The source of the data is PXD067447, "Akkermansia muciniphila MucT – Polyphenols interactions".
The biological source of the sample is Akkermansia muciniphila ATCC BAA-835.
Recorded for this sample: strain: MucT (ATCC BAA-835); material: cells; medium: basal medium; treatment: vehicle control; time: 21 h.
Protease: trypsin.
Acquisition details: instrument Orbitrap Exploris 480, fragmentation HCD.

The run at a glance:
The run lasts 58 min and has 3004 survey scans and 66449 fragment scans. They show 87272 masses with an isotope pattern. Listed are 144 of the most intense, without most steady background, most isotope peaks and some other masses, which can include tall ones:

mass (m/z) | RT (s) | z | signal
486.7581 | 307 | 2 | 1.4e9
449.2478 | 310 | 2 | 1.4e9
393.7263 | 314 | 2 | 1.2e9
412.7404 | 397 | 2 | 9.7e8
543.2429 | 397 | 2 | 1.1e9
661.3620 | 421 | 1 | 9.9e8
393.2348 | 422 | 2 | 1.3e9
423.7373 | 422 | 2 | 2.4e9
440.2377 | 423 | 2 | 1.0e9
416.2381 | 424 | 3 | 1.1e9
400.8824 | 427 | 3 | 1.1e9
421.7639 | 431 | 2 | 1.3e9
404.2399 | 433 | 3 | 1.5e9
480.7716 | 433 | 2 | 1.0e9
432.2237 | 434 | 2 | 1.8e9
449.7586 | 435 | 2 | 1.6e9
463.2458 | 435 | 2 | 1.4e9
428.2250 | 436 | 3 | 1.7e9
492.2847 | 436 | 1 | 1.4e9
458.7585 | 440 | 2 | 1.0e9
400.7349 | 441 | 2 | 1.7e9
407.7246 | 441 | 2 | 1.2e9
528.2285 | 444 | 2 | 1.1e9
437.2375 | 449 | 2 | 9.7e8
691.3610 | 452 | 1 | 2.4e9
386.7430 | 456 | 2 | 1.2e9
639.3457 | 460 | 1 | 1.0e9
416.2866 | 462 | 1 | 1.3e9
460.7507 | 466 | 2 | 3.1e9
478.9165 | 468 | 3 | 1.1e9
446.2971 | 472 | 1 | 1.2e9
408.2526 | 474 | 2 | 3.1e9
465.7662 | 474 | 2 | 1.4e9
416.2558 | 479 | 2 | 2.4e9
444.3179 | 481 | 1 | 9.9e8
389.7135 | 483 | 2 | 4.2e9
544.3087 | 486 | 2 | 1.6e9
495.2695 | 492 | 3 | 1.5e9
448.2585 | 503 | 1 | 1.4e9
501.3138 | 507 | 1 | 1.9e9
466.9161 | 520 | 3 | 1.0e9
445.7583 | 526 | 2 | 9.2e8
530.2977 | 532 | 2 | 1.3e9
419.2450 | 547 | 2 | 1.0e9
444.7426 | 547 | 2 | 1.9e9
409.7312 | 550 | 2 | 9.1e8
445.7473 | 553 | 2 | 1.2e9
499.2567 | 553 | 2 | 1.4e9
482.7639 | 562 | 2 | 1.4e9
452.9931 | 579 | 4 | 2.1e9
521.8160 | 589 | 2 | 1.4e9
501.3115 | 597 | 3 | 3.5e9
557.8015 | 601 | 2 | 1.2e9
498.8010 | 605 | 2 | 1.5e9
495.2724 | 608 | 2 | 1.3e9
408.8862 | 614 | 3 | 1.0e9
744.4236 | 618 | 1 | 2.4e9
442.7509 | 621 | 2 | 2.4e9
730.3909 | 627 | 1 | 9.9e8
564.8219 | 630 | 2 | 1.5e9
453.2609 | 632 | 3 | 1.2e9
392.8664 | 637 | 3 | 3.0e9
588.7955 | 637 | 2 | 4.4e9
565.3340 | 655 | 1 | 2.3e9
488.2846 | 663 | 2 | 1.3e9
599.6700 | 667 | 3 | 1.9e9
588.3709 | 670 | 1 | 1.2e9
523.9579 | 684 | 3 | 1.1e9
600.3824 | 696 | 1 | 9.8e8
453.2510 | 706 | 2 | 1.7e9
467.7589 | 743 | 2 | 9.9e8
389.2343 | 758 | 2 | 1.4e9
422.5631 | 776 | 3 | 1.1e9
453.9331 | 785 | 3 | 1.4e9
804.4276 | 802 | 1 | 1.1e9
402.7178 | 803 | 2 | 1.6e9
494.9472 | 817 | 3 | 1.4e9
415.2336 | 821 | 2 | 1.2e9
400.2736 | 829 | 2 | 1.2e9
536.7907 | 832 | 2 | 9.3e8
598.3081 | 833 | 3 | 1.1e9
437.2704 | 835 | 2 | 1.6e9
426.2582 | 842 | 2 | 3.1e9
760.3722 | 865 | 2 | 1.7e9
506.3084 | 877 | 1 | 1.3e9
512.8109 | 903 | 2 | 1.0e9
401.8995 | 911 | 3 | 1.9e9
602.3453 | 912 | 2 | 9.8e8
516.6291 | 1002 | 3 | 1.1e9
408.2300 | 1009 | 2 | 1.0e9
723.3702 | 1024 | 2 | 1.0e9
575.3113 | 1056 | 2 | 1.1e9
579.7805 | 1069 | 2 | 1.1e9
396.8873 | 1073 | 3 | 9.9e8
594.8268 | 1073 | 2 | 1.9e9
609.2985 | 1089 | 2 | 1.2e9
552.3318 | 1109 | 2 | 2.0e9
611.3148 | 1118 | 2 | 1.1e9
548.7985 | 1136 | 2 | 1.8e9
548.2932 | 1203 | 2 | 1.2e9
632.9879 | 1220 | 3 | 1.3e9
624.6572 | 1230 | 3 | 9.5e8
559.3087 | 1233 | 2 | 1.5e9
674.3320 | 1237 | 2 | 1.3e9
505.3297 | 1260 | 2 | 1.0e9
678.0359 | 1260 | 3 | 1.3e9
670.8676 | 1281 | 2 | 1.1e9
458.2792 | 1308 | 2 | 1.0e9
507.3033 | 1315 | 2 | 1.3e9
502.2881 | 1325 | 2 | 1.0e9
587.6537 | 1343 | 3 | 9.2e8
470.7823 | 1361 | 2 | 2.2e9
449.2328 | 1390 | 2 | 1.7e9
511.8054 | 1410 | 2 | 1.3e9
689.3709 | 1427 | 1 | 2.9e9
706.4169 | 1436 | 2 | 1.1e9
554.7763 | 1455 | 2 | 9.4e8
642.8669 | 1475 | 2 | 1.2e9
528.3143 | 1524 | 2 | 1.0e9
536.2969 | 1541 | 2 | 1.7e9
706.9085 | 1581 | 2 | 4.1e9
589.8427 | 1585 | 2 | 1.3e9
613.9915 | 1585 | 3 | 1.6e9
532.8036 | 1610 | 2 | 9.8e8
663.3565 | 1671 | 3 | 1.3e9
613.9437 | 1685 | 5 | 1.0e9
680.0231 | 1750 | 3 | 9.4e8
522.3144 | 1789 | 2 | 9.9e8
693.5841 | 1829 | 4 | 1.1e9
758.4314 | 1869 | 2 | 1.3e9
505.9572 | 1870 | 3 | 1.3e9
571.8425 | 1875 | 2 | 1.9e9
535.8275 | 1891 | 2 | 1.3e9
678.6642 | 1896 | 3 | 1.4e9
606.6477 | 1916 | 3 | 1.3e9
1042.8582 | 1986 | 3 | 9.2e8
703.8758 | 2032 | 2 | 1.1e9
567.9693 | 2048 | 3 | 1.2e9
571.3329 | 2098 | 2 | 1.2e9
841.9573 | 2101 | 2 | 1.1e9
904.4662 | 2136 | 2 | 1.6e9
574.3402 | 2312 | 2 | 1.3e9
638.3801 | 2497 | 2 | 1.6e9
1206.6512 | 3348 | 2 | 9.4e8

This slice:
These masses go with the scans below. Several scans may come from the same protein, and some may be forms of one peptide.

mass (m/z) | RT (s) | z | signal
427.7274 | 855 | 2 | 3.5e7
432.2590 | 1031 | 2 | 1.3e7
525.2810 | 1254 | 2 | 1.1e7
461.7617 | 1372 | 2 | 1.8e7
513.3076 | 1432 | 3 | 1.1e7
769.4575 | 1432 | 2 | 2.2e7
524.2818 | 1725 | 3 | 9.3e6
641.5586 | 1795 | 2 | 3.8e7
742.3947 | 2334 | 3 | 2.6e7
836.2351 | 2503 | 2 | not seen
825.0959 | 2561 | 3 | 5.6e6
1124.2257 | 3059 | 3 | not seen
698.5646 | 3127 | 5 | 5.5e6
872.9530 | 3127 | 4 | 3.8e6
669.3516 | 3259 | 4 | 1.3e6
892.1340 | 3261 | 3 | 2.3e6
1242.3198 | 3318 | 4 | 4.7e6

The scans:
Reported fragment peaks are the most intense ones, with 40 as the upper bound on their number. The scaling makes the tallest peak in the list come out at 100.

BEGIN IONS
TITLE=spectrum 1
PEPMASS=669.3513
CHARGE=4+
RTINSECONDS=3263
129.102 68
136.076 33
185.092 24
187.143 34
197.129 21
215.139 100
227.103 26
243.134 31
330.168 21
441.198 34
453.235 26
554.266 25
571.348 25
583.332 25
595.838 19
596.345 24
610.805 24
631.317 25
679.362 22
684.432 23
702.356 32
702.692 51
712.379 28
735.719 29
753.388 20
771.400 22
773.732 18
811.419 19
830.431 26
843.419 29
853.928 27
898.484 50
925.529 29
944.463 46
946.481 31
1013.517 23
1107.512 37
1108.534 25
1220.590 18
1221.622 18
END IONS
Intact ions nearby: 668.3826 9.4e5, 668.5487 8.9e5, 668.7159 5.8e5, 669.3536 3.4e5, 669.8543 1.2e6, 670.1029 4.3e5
Identified fragments: y5+ (583.332); y6+ +E (712.379); y7+ +M (843.419); y8+ +T (944.463); y9+ +Y (1107.512); y9++ (554.266); y10+ +L (1220.590); y10++ (610.805); y13++ +DAV (753.388); y19+++ (702.356); y21+++ +DV (773.732); y22+++ +L (811.419); b2+ +EL (243.134); b4-H2O+ (453.235); a2+ (215.139); Y immonium (136.076); y19+++ M+1 (702.692)
First choice: ELLDVTLGKAEDAVLYTMEHGITR, probable, 90%
Source protein: Peptidyl-tRNA hydrolase (pth, B2UPQ2)

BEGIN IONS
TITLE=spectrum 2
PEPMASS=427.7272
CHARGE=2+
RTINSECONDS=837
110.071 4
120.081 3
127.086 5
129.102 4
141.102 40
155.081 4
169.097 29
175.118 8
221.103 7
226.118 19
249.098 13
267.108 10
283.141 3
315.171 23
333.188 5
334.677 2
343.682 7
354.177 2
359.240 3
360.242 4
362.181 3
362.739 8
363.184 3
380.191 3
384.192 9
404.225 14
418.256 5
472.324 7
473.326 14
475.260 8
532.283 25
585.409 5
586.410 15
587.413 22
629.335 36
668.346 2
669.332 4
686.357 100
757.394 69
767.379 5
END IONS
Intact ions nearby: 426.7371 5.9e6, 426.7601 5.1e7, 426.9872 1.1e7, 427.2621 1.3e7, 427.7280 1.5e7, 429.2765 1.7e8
Identified fragments: nothing assigned
First choice: no reliable match

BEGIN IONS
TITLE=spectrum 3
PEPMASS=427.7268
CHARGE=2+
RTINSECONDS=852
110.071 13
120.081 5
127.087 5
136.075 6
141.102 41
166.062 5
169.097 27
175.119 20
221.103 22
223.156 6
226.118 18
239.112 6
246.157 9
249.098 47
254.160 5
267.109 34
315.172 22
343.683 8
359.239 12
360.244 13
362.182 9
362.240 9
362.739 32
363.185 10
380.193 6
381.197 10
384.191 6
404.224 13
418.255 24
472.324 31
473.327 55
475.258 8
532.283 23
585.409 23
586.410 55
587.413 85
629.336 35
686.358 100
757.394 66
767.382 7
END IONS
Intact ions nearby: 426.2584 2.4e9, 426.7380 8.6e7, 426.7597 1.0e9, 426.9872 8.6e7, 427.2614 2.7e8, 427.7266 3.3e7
Identified fragments: y1+ +R (175.119); y2+ +A (246.157); b2+ +EH (267.109); y3-H2O+ (315.172); b2-H2O+ (249.098); a2+ (239.112); H immonium (110.071)
First choice: EHAALSAR, outside chance, 30%
Source protein: Endoribonuclease L-PSP (Amuc_1932, B2UNM9), if the peptide is right
Likely co-fragmented peptide: EHILLAR (2+), giving y3+ (359.239); b3+ (380.193); y4+ (472.324); y5+ (585.409)

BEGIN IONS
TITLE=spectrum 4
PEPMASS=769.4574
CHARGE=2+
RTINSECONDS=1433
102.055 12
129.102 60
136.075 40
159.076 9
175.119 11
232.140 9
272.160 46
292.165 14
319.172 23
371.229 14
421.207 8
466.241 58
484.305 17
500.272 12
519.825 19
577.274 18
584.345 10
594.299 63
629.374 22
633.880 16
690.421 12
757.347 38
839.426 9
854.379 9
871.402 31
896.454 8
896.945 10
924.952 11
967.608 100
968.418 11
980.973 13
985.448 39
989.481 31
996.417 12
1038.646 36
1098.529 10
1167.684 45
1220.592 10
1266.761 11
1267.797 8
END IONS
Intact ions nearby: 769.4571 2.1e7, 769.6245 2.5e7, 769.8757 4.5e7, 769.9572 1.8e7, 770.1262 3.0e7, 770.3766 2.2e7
Identified fragments: y1+ +R (175.119); y6+ (629.374); y9+ +PLK (967.608); y9++ (484.305); y10+ +A (1038.646); y10++ (519.825); y11+ +E (1167.684); y11++ (584.345); y12+ +V (1266.761); y12++ (633.880); y13++ +L (690.421); b2+ +SA (159.076); b3+ +L (272.160); b4+ +V (371.229); b5+ +E (500.272); E immonium (102.055)
First choice: SALVEAPLKGGQLVR, secure, 99%
Source protein: Amino-acid N-acetyltransferase (Amuc_2178, B2UPV7)
Likely co-fragmented peptide: YKESQKDNGGIKESLNGELNNYQFSGR (4+), giving y2+ (232.140); b2+ (292.165); y3+ (319.172); b3+ (421.207); y4+ (466.241); y5+ (594.299); y7+ (871.402); y8+ (985.448); y9+ (1098.529); b11+ (1220.592)

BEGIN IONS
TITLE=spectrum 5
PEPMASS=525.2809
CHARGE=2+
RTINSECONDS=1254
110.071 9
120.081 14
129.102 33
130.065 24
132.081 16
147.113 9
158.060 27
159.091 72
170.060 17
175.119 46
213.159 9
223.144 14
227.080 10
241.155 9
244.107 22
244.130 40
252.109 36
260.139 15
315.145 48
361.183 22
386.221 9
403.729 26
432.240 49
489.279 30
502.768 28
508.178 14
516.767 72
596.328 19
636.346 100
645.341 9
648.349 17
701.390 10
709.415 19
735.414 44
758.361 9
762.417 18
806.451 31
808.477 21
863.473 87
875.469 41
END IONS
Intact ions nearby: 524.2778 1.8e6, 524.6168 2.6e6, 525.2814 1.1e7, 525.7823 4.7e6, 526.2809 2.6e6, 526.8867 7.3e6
Identified fragments: y1+ +R (175.119); y3+ +AD (361.183); y4+ +K (489.279); y5+ +F (636.346); y6+ +V (735.414); y7+ +A (806.451); y7++ (403.729); y8+ +G (863.473); y8++ (432.240); b2+ +WG (244.107); b3+ +A (315.145); precursor-NH3++ (516.767); F immonium (120.081); W immonium (159.091)
First choice: WGAVFKADR, secure, 99%
Source protein: Peptidyl-tRNA hydrolase (pth, B2UPQ2)

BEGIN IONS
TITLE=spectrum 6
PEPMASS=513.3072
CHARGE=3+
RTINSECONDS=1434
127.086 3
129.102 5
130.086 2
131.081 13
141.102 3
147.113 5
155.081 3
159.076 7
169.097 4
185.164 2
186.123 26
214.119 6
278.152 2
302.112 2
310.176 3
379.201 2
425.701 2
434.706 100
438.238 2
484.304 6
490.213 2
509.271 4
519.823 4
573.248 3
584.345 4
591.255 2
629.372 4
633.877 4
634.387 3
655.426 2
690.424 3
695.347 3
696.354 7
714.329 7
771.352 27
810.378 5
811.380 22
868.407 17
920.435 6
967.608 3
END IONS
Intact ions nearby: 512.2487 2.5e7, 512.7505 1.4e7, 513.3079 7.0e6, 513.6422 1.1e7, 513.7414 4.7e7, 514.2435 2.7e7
Same neutral mass as scan 4, in a different charge state and at about the same time. Shared peaks include scan 4's b2+, y6+, y9+, y9++, y10++, y11++, y12++ and y13++.
Identified fragments: y6+ (629.372); y9+ +PLK (967.608); y9++ (484.304); y10++ +A (519.823); y11++ +E (584.345); y12++ +V (633.877); y13++ +L (690.424); b2+ +SA (159.076); a2+ (131.081)
First choice: SALVEAPLKGGQLVR, probable, 90%
Source protein: Amino-acid N-acetyltransferase (Amuc_2178, B2UPV7)
Likely co-fragmented peptide: SAPGGFMTMK (2+), giving y1+ (147.113); y2+ (278.152); y3+ (379.201); y6+ (714.329); y7+ (771.352); y8+ (868.407)

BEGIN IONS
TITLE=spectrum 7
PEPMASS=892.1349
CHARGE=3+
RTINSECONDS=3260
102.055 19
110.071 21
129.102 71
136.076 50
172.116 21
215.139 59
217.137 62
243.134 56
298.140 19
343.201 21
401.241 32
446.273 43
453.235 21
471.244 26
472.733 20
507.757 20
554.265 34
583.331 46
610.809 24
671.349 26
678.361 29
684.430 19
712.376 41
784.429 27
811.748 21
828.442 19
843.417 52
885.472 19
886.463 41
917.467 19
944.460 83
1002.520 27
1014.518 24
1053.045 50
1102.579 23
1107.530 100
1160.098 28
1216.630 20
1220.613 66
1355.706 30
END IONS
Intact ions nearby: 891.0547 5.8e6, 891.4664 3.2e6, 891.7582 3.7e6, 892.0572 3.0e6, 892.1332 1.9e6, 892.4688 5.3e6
The same neutral mass as scan 1, at another charge and at about the same time. Shared peaks include that scan's y5+, y6+, y7+, y8+, y9+, y9++, y10+ and y10++.
Identified fragments: y4+ (446.273); y5+ +H (583.331); y6+ +E (712.376); y7+ +M (843.417); y8+ +T (944.460); y8++ (472.733); y9+ +Y (1107.530); y9++ (554.265); y10+ +L (1220.613); y10++ (610.809); y16++ (917.467); y18++ +LG (1002.520); y19++ +T (1053.045); y20++ +V (1102.579); y21++ +D (1160.098); y22++ +L (1216.630); b2+ +EL (243.134); b4+ +LD (471.244); b6+ +VT (671.349); b13+ (1355.706); b13++ (678.361); b15++ +VL (784.429); b4-H2O+ (453.235); a1+ (102.055); a2+ (215.139); precursor-NH3+++ (886.463); H immonium (110.071); Y immonium (136.076)
First choice: ELLDVTLGKAEDAVLYTMEHGITR, secure, 99%
Source protein: Peptidyl-tRNA hydrolase (pth, B2UPQ2)

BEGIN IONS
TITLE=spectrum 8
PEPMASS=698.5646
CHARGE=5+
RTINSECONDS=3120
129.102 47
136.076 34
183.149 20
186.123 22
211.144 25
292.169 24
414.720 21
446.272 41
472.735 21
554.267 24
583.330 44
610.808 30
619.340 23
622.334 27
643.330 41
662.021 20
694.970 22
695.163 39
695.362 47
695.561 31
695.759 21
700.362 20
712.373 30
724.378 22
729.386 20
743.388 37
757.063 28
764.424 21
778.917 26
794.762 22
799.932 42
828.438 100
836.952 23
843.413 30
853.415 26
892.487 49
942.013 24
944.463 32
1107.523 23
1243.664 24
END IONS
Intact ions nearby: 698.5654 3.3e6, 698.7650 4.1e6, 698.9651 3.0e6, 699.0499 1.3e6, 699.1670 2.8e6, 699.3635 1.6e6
Against scan 7, the neutral mass is about 814.40 Da heavier. Recurring here: that scan's y4+, y5+, y6+, y7+, y9+, y9++ and y10++.
Identified fragments: y4+ (446.272); y5+ +H (583.330); y5++ (292.169); y6+ +E (712.373); y7+ +M (843.413); y9+ +YT (1107.523); y9++ (554.267); y10++ +L (610.808); y15++ (853.415); b7+ (944.463); b7++ (472.735); b10++ +LLD (643.330); b12++ +VT (743.388); b13++ +L (799.932); b14++ +G (828.438); b15++ +K (892.487); b17+++ +AE (662.021); b18+++ +D (700.362); b20+++ +AV (757.063); b21+++ +L (794.762); y3-H2O++ (186.123); precursor-NH3^5 (695.163); Y immonium (136.076); precursor-NH3^5 M+1 (695.362); precursor-NH3^5 M+2 (695.561); precursor-NH3^5 M+3 (695.759)
First choice: FRPEERELLDVTLGKAEDAVLYTMEHGITR, probable, 90%
Source protein: Peptidyl-tRNA hydrolase (pth, B2UPQ2)

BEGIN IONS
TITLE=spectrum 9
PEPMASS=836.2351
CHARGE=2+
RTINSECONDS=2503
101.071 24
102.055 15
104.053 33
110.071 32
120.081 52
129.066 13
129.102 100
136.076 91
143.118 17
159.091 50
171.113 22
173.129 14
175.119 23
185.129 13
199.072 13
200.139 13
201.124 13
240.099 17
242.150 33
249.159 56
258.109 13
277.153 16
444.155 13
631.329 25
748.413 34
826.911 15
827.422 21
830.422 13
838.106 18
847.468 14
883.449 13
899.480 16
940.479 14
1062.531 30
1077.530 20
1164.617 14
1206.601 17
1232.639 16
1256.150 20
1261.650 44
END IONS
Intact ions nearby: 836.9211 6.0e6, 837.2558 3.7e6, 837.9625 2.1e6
Identified fragments: nothing assigned
First choice: unknown

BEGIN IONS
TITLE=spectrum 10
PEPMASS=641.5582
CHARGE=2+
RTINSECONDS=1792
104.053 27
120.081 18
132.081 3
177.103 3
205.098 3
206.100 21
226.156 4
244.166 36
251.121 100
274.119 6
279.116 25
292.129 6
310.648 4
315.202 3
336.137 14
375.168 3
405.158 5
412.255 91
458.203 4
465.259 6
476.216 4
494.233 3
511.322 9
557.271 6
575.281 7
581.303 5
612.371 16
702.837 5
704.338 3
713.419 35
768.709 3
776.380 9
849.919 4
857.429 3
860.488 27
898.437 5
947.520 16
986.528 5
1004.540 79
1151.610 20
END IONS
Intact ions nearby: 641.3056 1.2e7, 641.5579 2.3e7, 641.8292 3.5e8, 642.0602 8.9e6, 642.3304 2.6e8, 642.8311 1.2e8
Identified fragments: nothing assigned
First choice: not identified
Part of the spectrum fits: MFGSFTTVPAPK (2+), giving y2+ (244.166); b2+ (279.116); y3+ (315.202); b3+ (336.137); y4+ (412.255); y5+ (511.322); y6+ (612.371); y7+ (713.419); y8+ (860.488); y9+ (947.520); y10+ (1004.540); y11+ (1151.610)

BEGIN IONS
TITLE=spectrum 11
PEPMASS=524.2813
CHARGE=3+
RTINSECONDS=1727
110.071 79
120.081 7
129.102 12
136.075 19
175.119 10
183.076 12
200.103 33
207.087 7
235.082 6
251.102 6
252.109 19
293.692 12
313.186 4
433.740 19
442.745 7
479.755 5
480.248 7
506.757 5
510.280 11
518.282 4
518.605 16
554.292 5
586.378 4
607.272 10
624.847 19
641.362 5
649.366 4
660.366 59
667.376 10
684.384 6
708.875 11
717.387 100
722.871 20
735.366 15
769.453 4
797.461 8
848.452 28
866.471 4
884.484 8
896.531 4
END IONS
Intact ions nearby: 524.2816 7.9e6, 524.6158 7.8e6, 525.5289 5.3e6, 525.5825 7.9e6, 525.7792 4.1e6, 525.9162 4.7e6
Identified fragments: y1+ +R (175.119); y5+ (586.378); y5++ (293.692); y11++ (624.847); y12++ +A (660.366); y13++ +N (717.387); b2+ +HN (252.109); y6-NH3+ (684.384); y7-NH3+ (797.461); y8-NH3+ (896.531); y13-NH3++ (708.875); b2-NH3+ (235.082); precursor-NH3+++ (518.605); H immonium (110.071); F immonium (120.081)
First choice: HNAGFMVLDRLAAR, probable, 90%
Source protein: Peptidyl-tRNA hydrolase (pth, B2UPQ2)

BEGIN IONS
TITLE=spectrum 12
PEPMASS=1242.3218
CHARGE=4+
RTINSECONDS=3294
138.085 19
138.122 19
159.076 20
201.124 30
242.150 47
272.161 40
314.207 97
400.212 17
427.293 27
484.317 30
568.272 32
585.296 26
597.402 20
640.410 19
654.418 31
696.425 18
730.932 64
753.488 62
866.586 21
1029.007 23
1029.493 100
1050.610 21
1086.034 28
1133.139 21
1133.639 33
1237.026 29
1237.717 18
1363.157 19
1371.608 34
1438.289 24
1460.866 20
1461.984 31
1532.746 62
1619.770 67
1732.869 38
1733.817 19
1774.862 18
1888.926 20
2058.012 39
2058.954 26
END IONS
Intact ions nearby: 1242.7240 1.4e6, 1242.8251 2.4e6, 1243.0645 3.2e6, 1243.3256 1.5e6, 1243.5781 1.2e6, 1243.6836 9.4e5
Identified fragments: nothing assigned
First choice: unidentified
Part of the spectrum fits: IVITGIGVISPLGNDLASTWEAMK (2+), giving b4+ (427.293); b5+ (484.317); b7+ (654.418); b8+ (753.488); y14+ (1532.746); y15+ (1619.770); y16+ (1732.869)

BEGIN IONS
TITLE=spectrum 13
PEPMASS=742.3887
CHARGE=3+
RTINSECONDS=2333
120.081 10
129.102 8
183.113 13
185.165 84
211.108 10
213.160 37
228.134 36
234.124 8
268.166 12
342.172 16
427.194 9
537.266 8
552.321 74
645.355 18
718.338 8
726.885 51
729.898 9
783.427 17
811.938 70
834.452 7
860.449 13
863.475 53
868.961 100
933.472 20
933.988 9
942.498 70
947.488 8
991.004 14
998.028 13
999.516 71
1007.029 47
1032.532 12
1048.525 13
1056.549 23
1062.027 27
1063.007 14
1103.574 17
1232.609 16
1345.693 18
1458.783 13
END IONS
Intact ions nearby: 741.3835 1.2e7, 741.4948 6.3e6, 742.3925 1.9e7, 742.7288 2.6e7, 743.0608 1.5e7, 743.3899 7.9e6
Identified fragments: nothing assigned
First choice: no confident match
Part of the spectrum fits: LVEGTPAVILEAVSKDEANAAK (3+), giving b2+ (213.160); y7+ (718.338); y10+ (1032.532); y11+ (1103.574); y12+ (1232.609); y13+ (1345.693); y14+ (1458.783)

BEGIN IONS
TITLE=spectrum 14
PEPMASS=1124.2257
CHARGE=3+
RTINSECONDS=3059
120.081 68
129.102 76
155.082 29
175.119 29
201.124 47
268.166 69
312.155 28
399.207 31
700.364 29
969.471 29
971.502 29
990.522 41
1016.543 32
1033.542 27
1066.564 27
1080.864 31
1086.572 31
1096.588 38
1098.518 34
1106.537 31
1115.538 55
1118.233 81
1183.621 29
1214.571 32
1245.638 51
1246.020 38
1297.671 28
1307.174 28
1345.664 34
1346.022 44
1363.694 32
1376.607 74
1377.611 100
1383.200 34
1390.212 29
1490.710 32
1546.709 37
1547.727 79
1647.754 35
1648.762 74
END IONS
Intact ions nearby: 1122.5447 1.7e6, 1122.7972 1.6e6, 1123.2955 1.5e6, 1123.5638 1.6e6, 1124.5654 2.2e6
Identified fragments: nothing assigned
First choice: not identified

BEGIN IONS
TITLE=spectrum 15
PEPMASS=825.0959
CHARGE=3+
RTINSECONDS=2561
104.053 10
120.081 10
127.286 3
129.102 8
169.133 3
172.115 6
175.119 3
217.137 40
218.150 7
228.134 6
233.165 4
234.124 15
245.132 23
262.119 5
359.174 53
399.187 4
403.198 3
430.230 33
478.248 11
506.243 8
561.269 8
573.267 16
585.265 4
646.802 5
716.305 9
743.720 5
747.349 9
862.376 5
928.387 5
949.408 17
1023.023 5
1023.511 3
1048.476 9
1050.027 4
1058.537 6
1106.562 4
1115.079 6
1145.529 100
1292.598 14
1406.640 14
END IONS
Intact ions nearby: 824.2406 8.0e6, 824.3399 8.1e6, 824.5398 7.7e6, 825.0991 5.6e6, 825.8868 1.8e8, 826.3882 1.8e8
Identified fragments: y1+ +R (175.119); y17++ (1023.023); y18++ +A (1058.537); y19++ +I (1115.079); y19+++ (743.720); b2+ +MI (245.132); y18-NH3++ (1050.027); y19-NH3++ (1106.562); a2+ (217.137); M immonium (104.053); F immonium (120.081)
First choice: MIIASLSDSARYEMLNSLFRR, uncertain, 60%
Source protein: YhcH/YjgK/YiaL family protein (Amuc_1811, B2UN18), if the peptide is right
Likely co-fragmented peptide: MINFPVSDWMPDAK (2+), giving y2+ (218.150); b3+ (359.174); y4+ (430.230); b4+ (506.243); y5+ (561.269); y6+ (747.349); y7+ (862.376); y8+ (949.408); y9+ (1048.476); y10+ (1145.529); y11+ (1292.598); y12+ (1406.640)

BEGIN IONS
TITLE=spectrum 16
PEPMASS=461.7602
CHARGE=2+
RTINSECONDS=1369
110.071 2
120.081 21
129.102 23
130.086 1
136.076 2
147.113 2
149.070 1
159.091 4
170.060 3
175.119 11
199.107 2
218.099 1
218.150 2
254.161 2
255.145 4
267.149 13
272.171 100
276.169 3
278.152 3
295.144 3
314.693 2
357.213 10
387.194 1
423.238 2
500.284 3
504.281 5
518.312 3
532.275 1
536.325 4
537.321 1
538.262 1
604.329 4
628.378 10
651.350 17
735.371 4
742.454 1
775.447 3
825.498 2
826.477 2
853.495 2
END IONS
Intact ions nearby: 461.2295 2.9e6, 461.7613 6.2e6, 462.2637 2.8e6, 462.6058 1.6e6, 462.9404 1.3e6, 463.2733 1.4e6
Identified fragments: y1+ +R (175.119); y2+ +P (272.171); y4+ +LD (500.284); y5+ +K (628.378); y5++ (314.693); y6+ +F (775.447); b2+ +FF (295.144); b3+ +K (423.238); b4+ +L (536.325); b5+ +D (651.350); y2-H2O+ (254.161); y2-NH3+ (255.145); b4-H2O+ (518.312); a2+ (267.149); int(FK) (276.169); int(KLD) (357.213); int(FKLD) (504.281); F immonium (120.081)
First choice: FFKLDPR, secure, 99%
Source protein: Peptidyl-tRNA hydrolase (pth, B2UPQ2)

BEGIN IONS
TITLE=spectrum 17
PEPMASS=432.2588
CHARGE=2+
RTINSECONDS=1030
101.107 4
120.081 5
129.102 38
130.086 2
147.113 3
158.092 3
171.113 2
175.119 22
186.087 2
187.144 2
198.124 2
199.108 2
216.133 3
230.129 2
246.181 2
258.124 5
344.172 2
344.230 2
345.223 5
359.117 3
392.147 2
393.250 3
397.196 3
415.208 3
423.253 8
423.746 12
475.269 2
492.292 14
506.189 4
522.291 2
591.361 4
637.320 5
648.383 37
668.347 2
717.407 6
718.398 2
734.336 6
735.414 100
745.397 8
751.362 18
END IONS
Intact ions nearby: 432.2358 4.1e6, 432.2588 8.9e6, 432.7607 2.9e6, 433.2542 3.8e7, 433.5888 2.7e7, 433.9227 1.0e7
Identified fragments: y1+ +R (175.119); y3+ +GL (345.223); y4+ +F (492.292); y5+ +V (591.361); y6+ +G (648.383); y7+ +S (735.414); b2+ +KS (216.133); y1-NH3+ (158.092); y4-NH3+ (475.269); y7-H2O+ (717.407); b2-H2O+ (198.124); b2-NH3+ (199.108); a1+ (101.107); precursor-H2O++ (423.253); precursor-NH3++ (423.746); int(GL) (171.113); F immonium (120.081)
First choice: KSGVFGLR, secure, 99%
Source protein: Amino-acid N-acetyltransferase (Amuc_2178, B2UPV7)

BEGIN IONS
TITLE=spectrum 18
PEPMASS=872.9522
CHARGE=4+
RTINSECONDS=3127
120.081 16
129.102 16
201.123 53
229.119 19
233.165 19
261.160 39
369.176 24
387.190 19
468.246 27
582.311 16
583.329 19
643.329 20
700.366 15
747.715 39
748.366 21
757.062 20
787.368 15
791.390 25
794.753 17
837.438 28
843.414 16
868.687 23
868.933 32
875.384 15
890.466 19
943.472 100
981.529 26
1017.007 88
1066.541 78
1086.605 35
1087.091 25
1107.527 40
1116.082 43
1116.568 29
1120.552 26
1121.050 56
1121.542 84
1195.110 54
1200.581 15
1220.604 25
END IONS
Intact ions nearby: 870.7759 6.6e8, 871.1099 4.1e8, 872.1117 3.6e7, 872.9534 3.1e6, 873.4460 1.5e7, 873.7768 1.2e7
Same neutral mass as scan 8, in a different charge state and at about the same time. Recurring here: that scan's b10++, b18+++, b20+++, b21+++, y5+, y7+ and y9+.
Identified fragments: y5+ (583.329); y7+ +ME (843.414); y9+ +YT (1107.527); y10+ +L (1220.604); b10++ (643.329); b18+++ (700.366); b20+++ +AV (757.062); b21+++ +L (794.753); precursor-NH3++++ (868.687); F immonium (120.081); precursor-NH3++++ M+1 (868.933)
First choice: FRPEERELLDVTLGKAEDAVLYTMEHGITR, uncertain, 60%
Source protein: Peptidyl-tRNA hydrolase (pth, B2UPQ2), if the peptide is right

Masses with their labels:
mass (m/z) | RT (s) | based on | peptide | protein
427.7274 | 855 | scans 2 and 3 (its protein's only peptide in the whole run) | EHAALSAR (only a guess) | Endoribonuclease L-PSP (B2UNM9), if the peptide is right (rests on one peptide)
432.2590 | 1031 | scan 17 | KSGVFGLR | Amino-acid N-acetyltransferase (B2UPV7)
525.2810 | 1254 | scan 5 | WGAVFKADR | pth
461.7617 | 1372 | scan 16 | FFKLDPR | pth
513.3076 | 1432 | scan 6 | SALVEAPLKGGQLVR | Amino-acid N-acetyltransferase (B2UPV7)
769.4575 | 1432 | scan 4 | SALVEAPLKGGQLVR | Amino-acid N-acetyltransferase (B2UPV7)
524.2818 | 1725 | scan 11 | HNAGFMVLDRLAAR | pth
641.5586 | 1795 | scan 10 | unknown | -
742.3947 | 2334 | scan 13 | unknown | -
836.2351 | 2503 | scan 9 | unknown | -
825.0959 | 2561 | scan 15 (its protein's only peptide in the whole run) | MIIASLSDSARYEMLNSLFRR (uncertain) | YhcH/YjgK/YiaL family protein (B2UN18), if the peptide is right (rests on one peptide)
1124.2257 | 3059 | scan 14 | unknown | -
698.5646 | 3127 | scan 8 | FRPEERELLDVTLGKAEDAVLYTMEHGITR | pth
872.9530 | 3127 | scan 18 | FRPEERELLDVTLGKAEDAVLYTMEHGITR (uncertain) | pth, if the peptide is right
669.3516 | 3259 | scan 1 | ELLDVTLGKAEDAVLYTMEHGITR | pth
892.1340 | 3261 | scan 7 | ELLDVTLGKAEDAVLYTMEHGITR | pth
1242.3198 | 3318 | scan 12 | unknown | -

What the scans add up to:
- Scans 1, 5, 7, 8, 11 and 16: 5 peptides of Peptidyl-tRNA hydrolase (pth, B2UPQ2). These scans cover residues 23-45, 79-85 and 151-180 of its 190 residues. Scan 18 may belong here too.
- Scans 4, 6 and 17: 2 peptides of Amino-acid N-acetyltransferase (Amuc_2178, B2UPV7). These scans cover residues 67-81 and 343-350 of its 352 residues.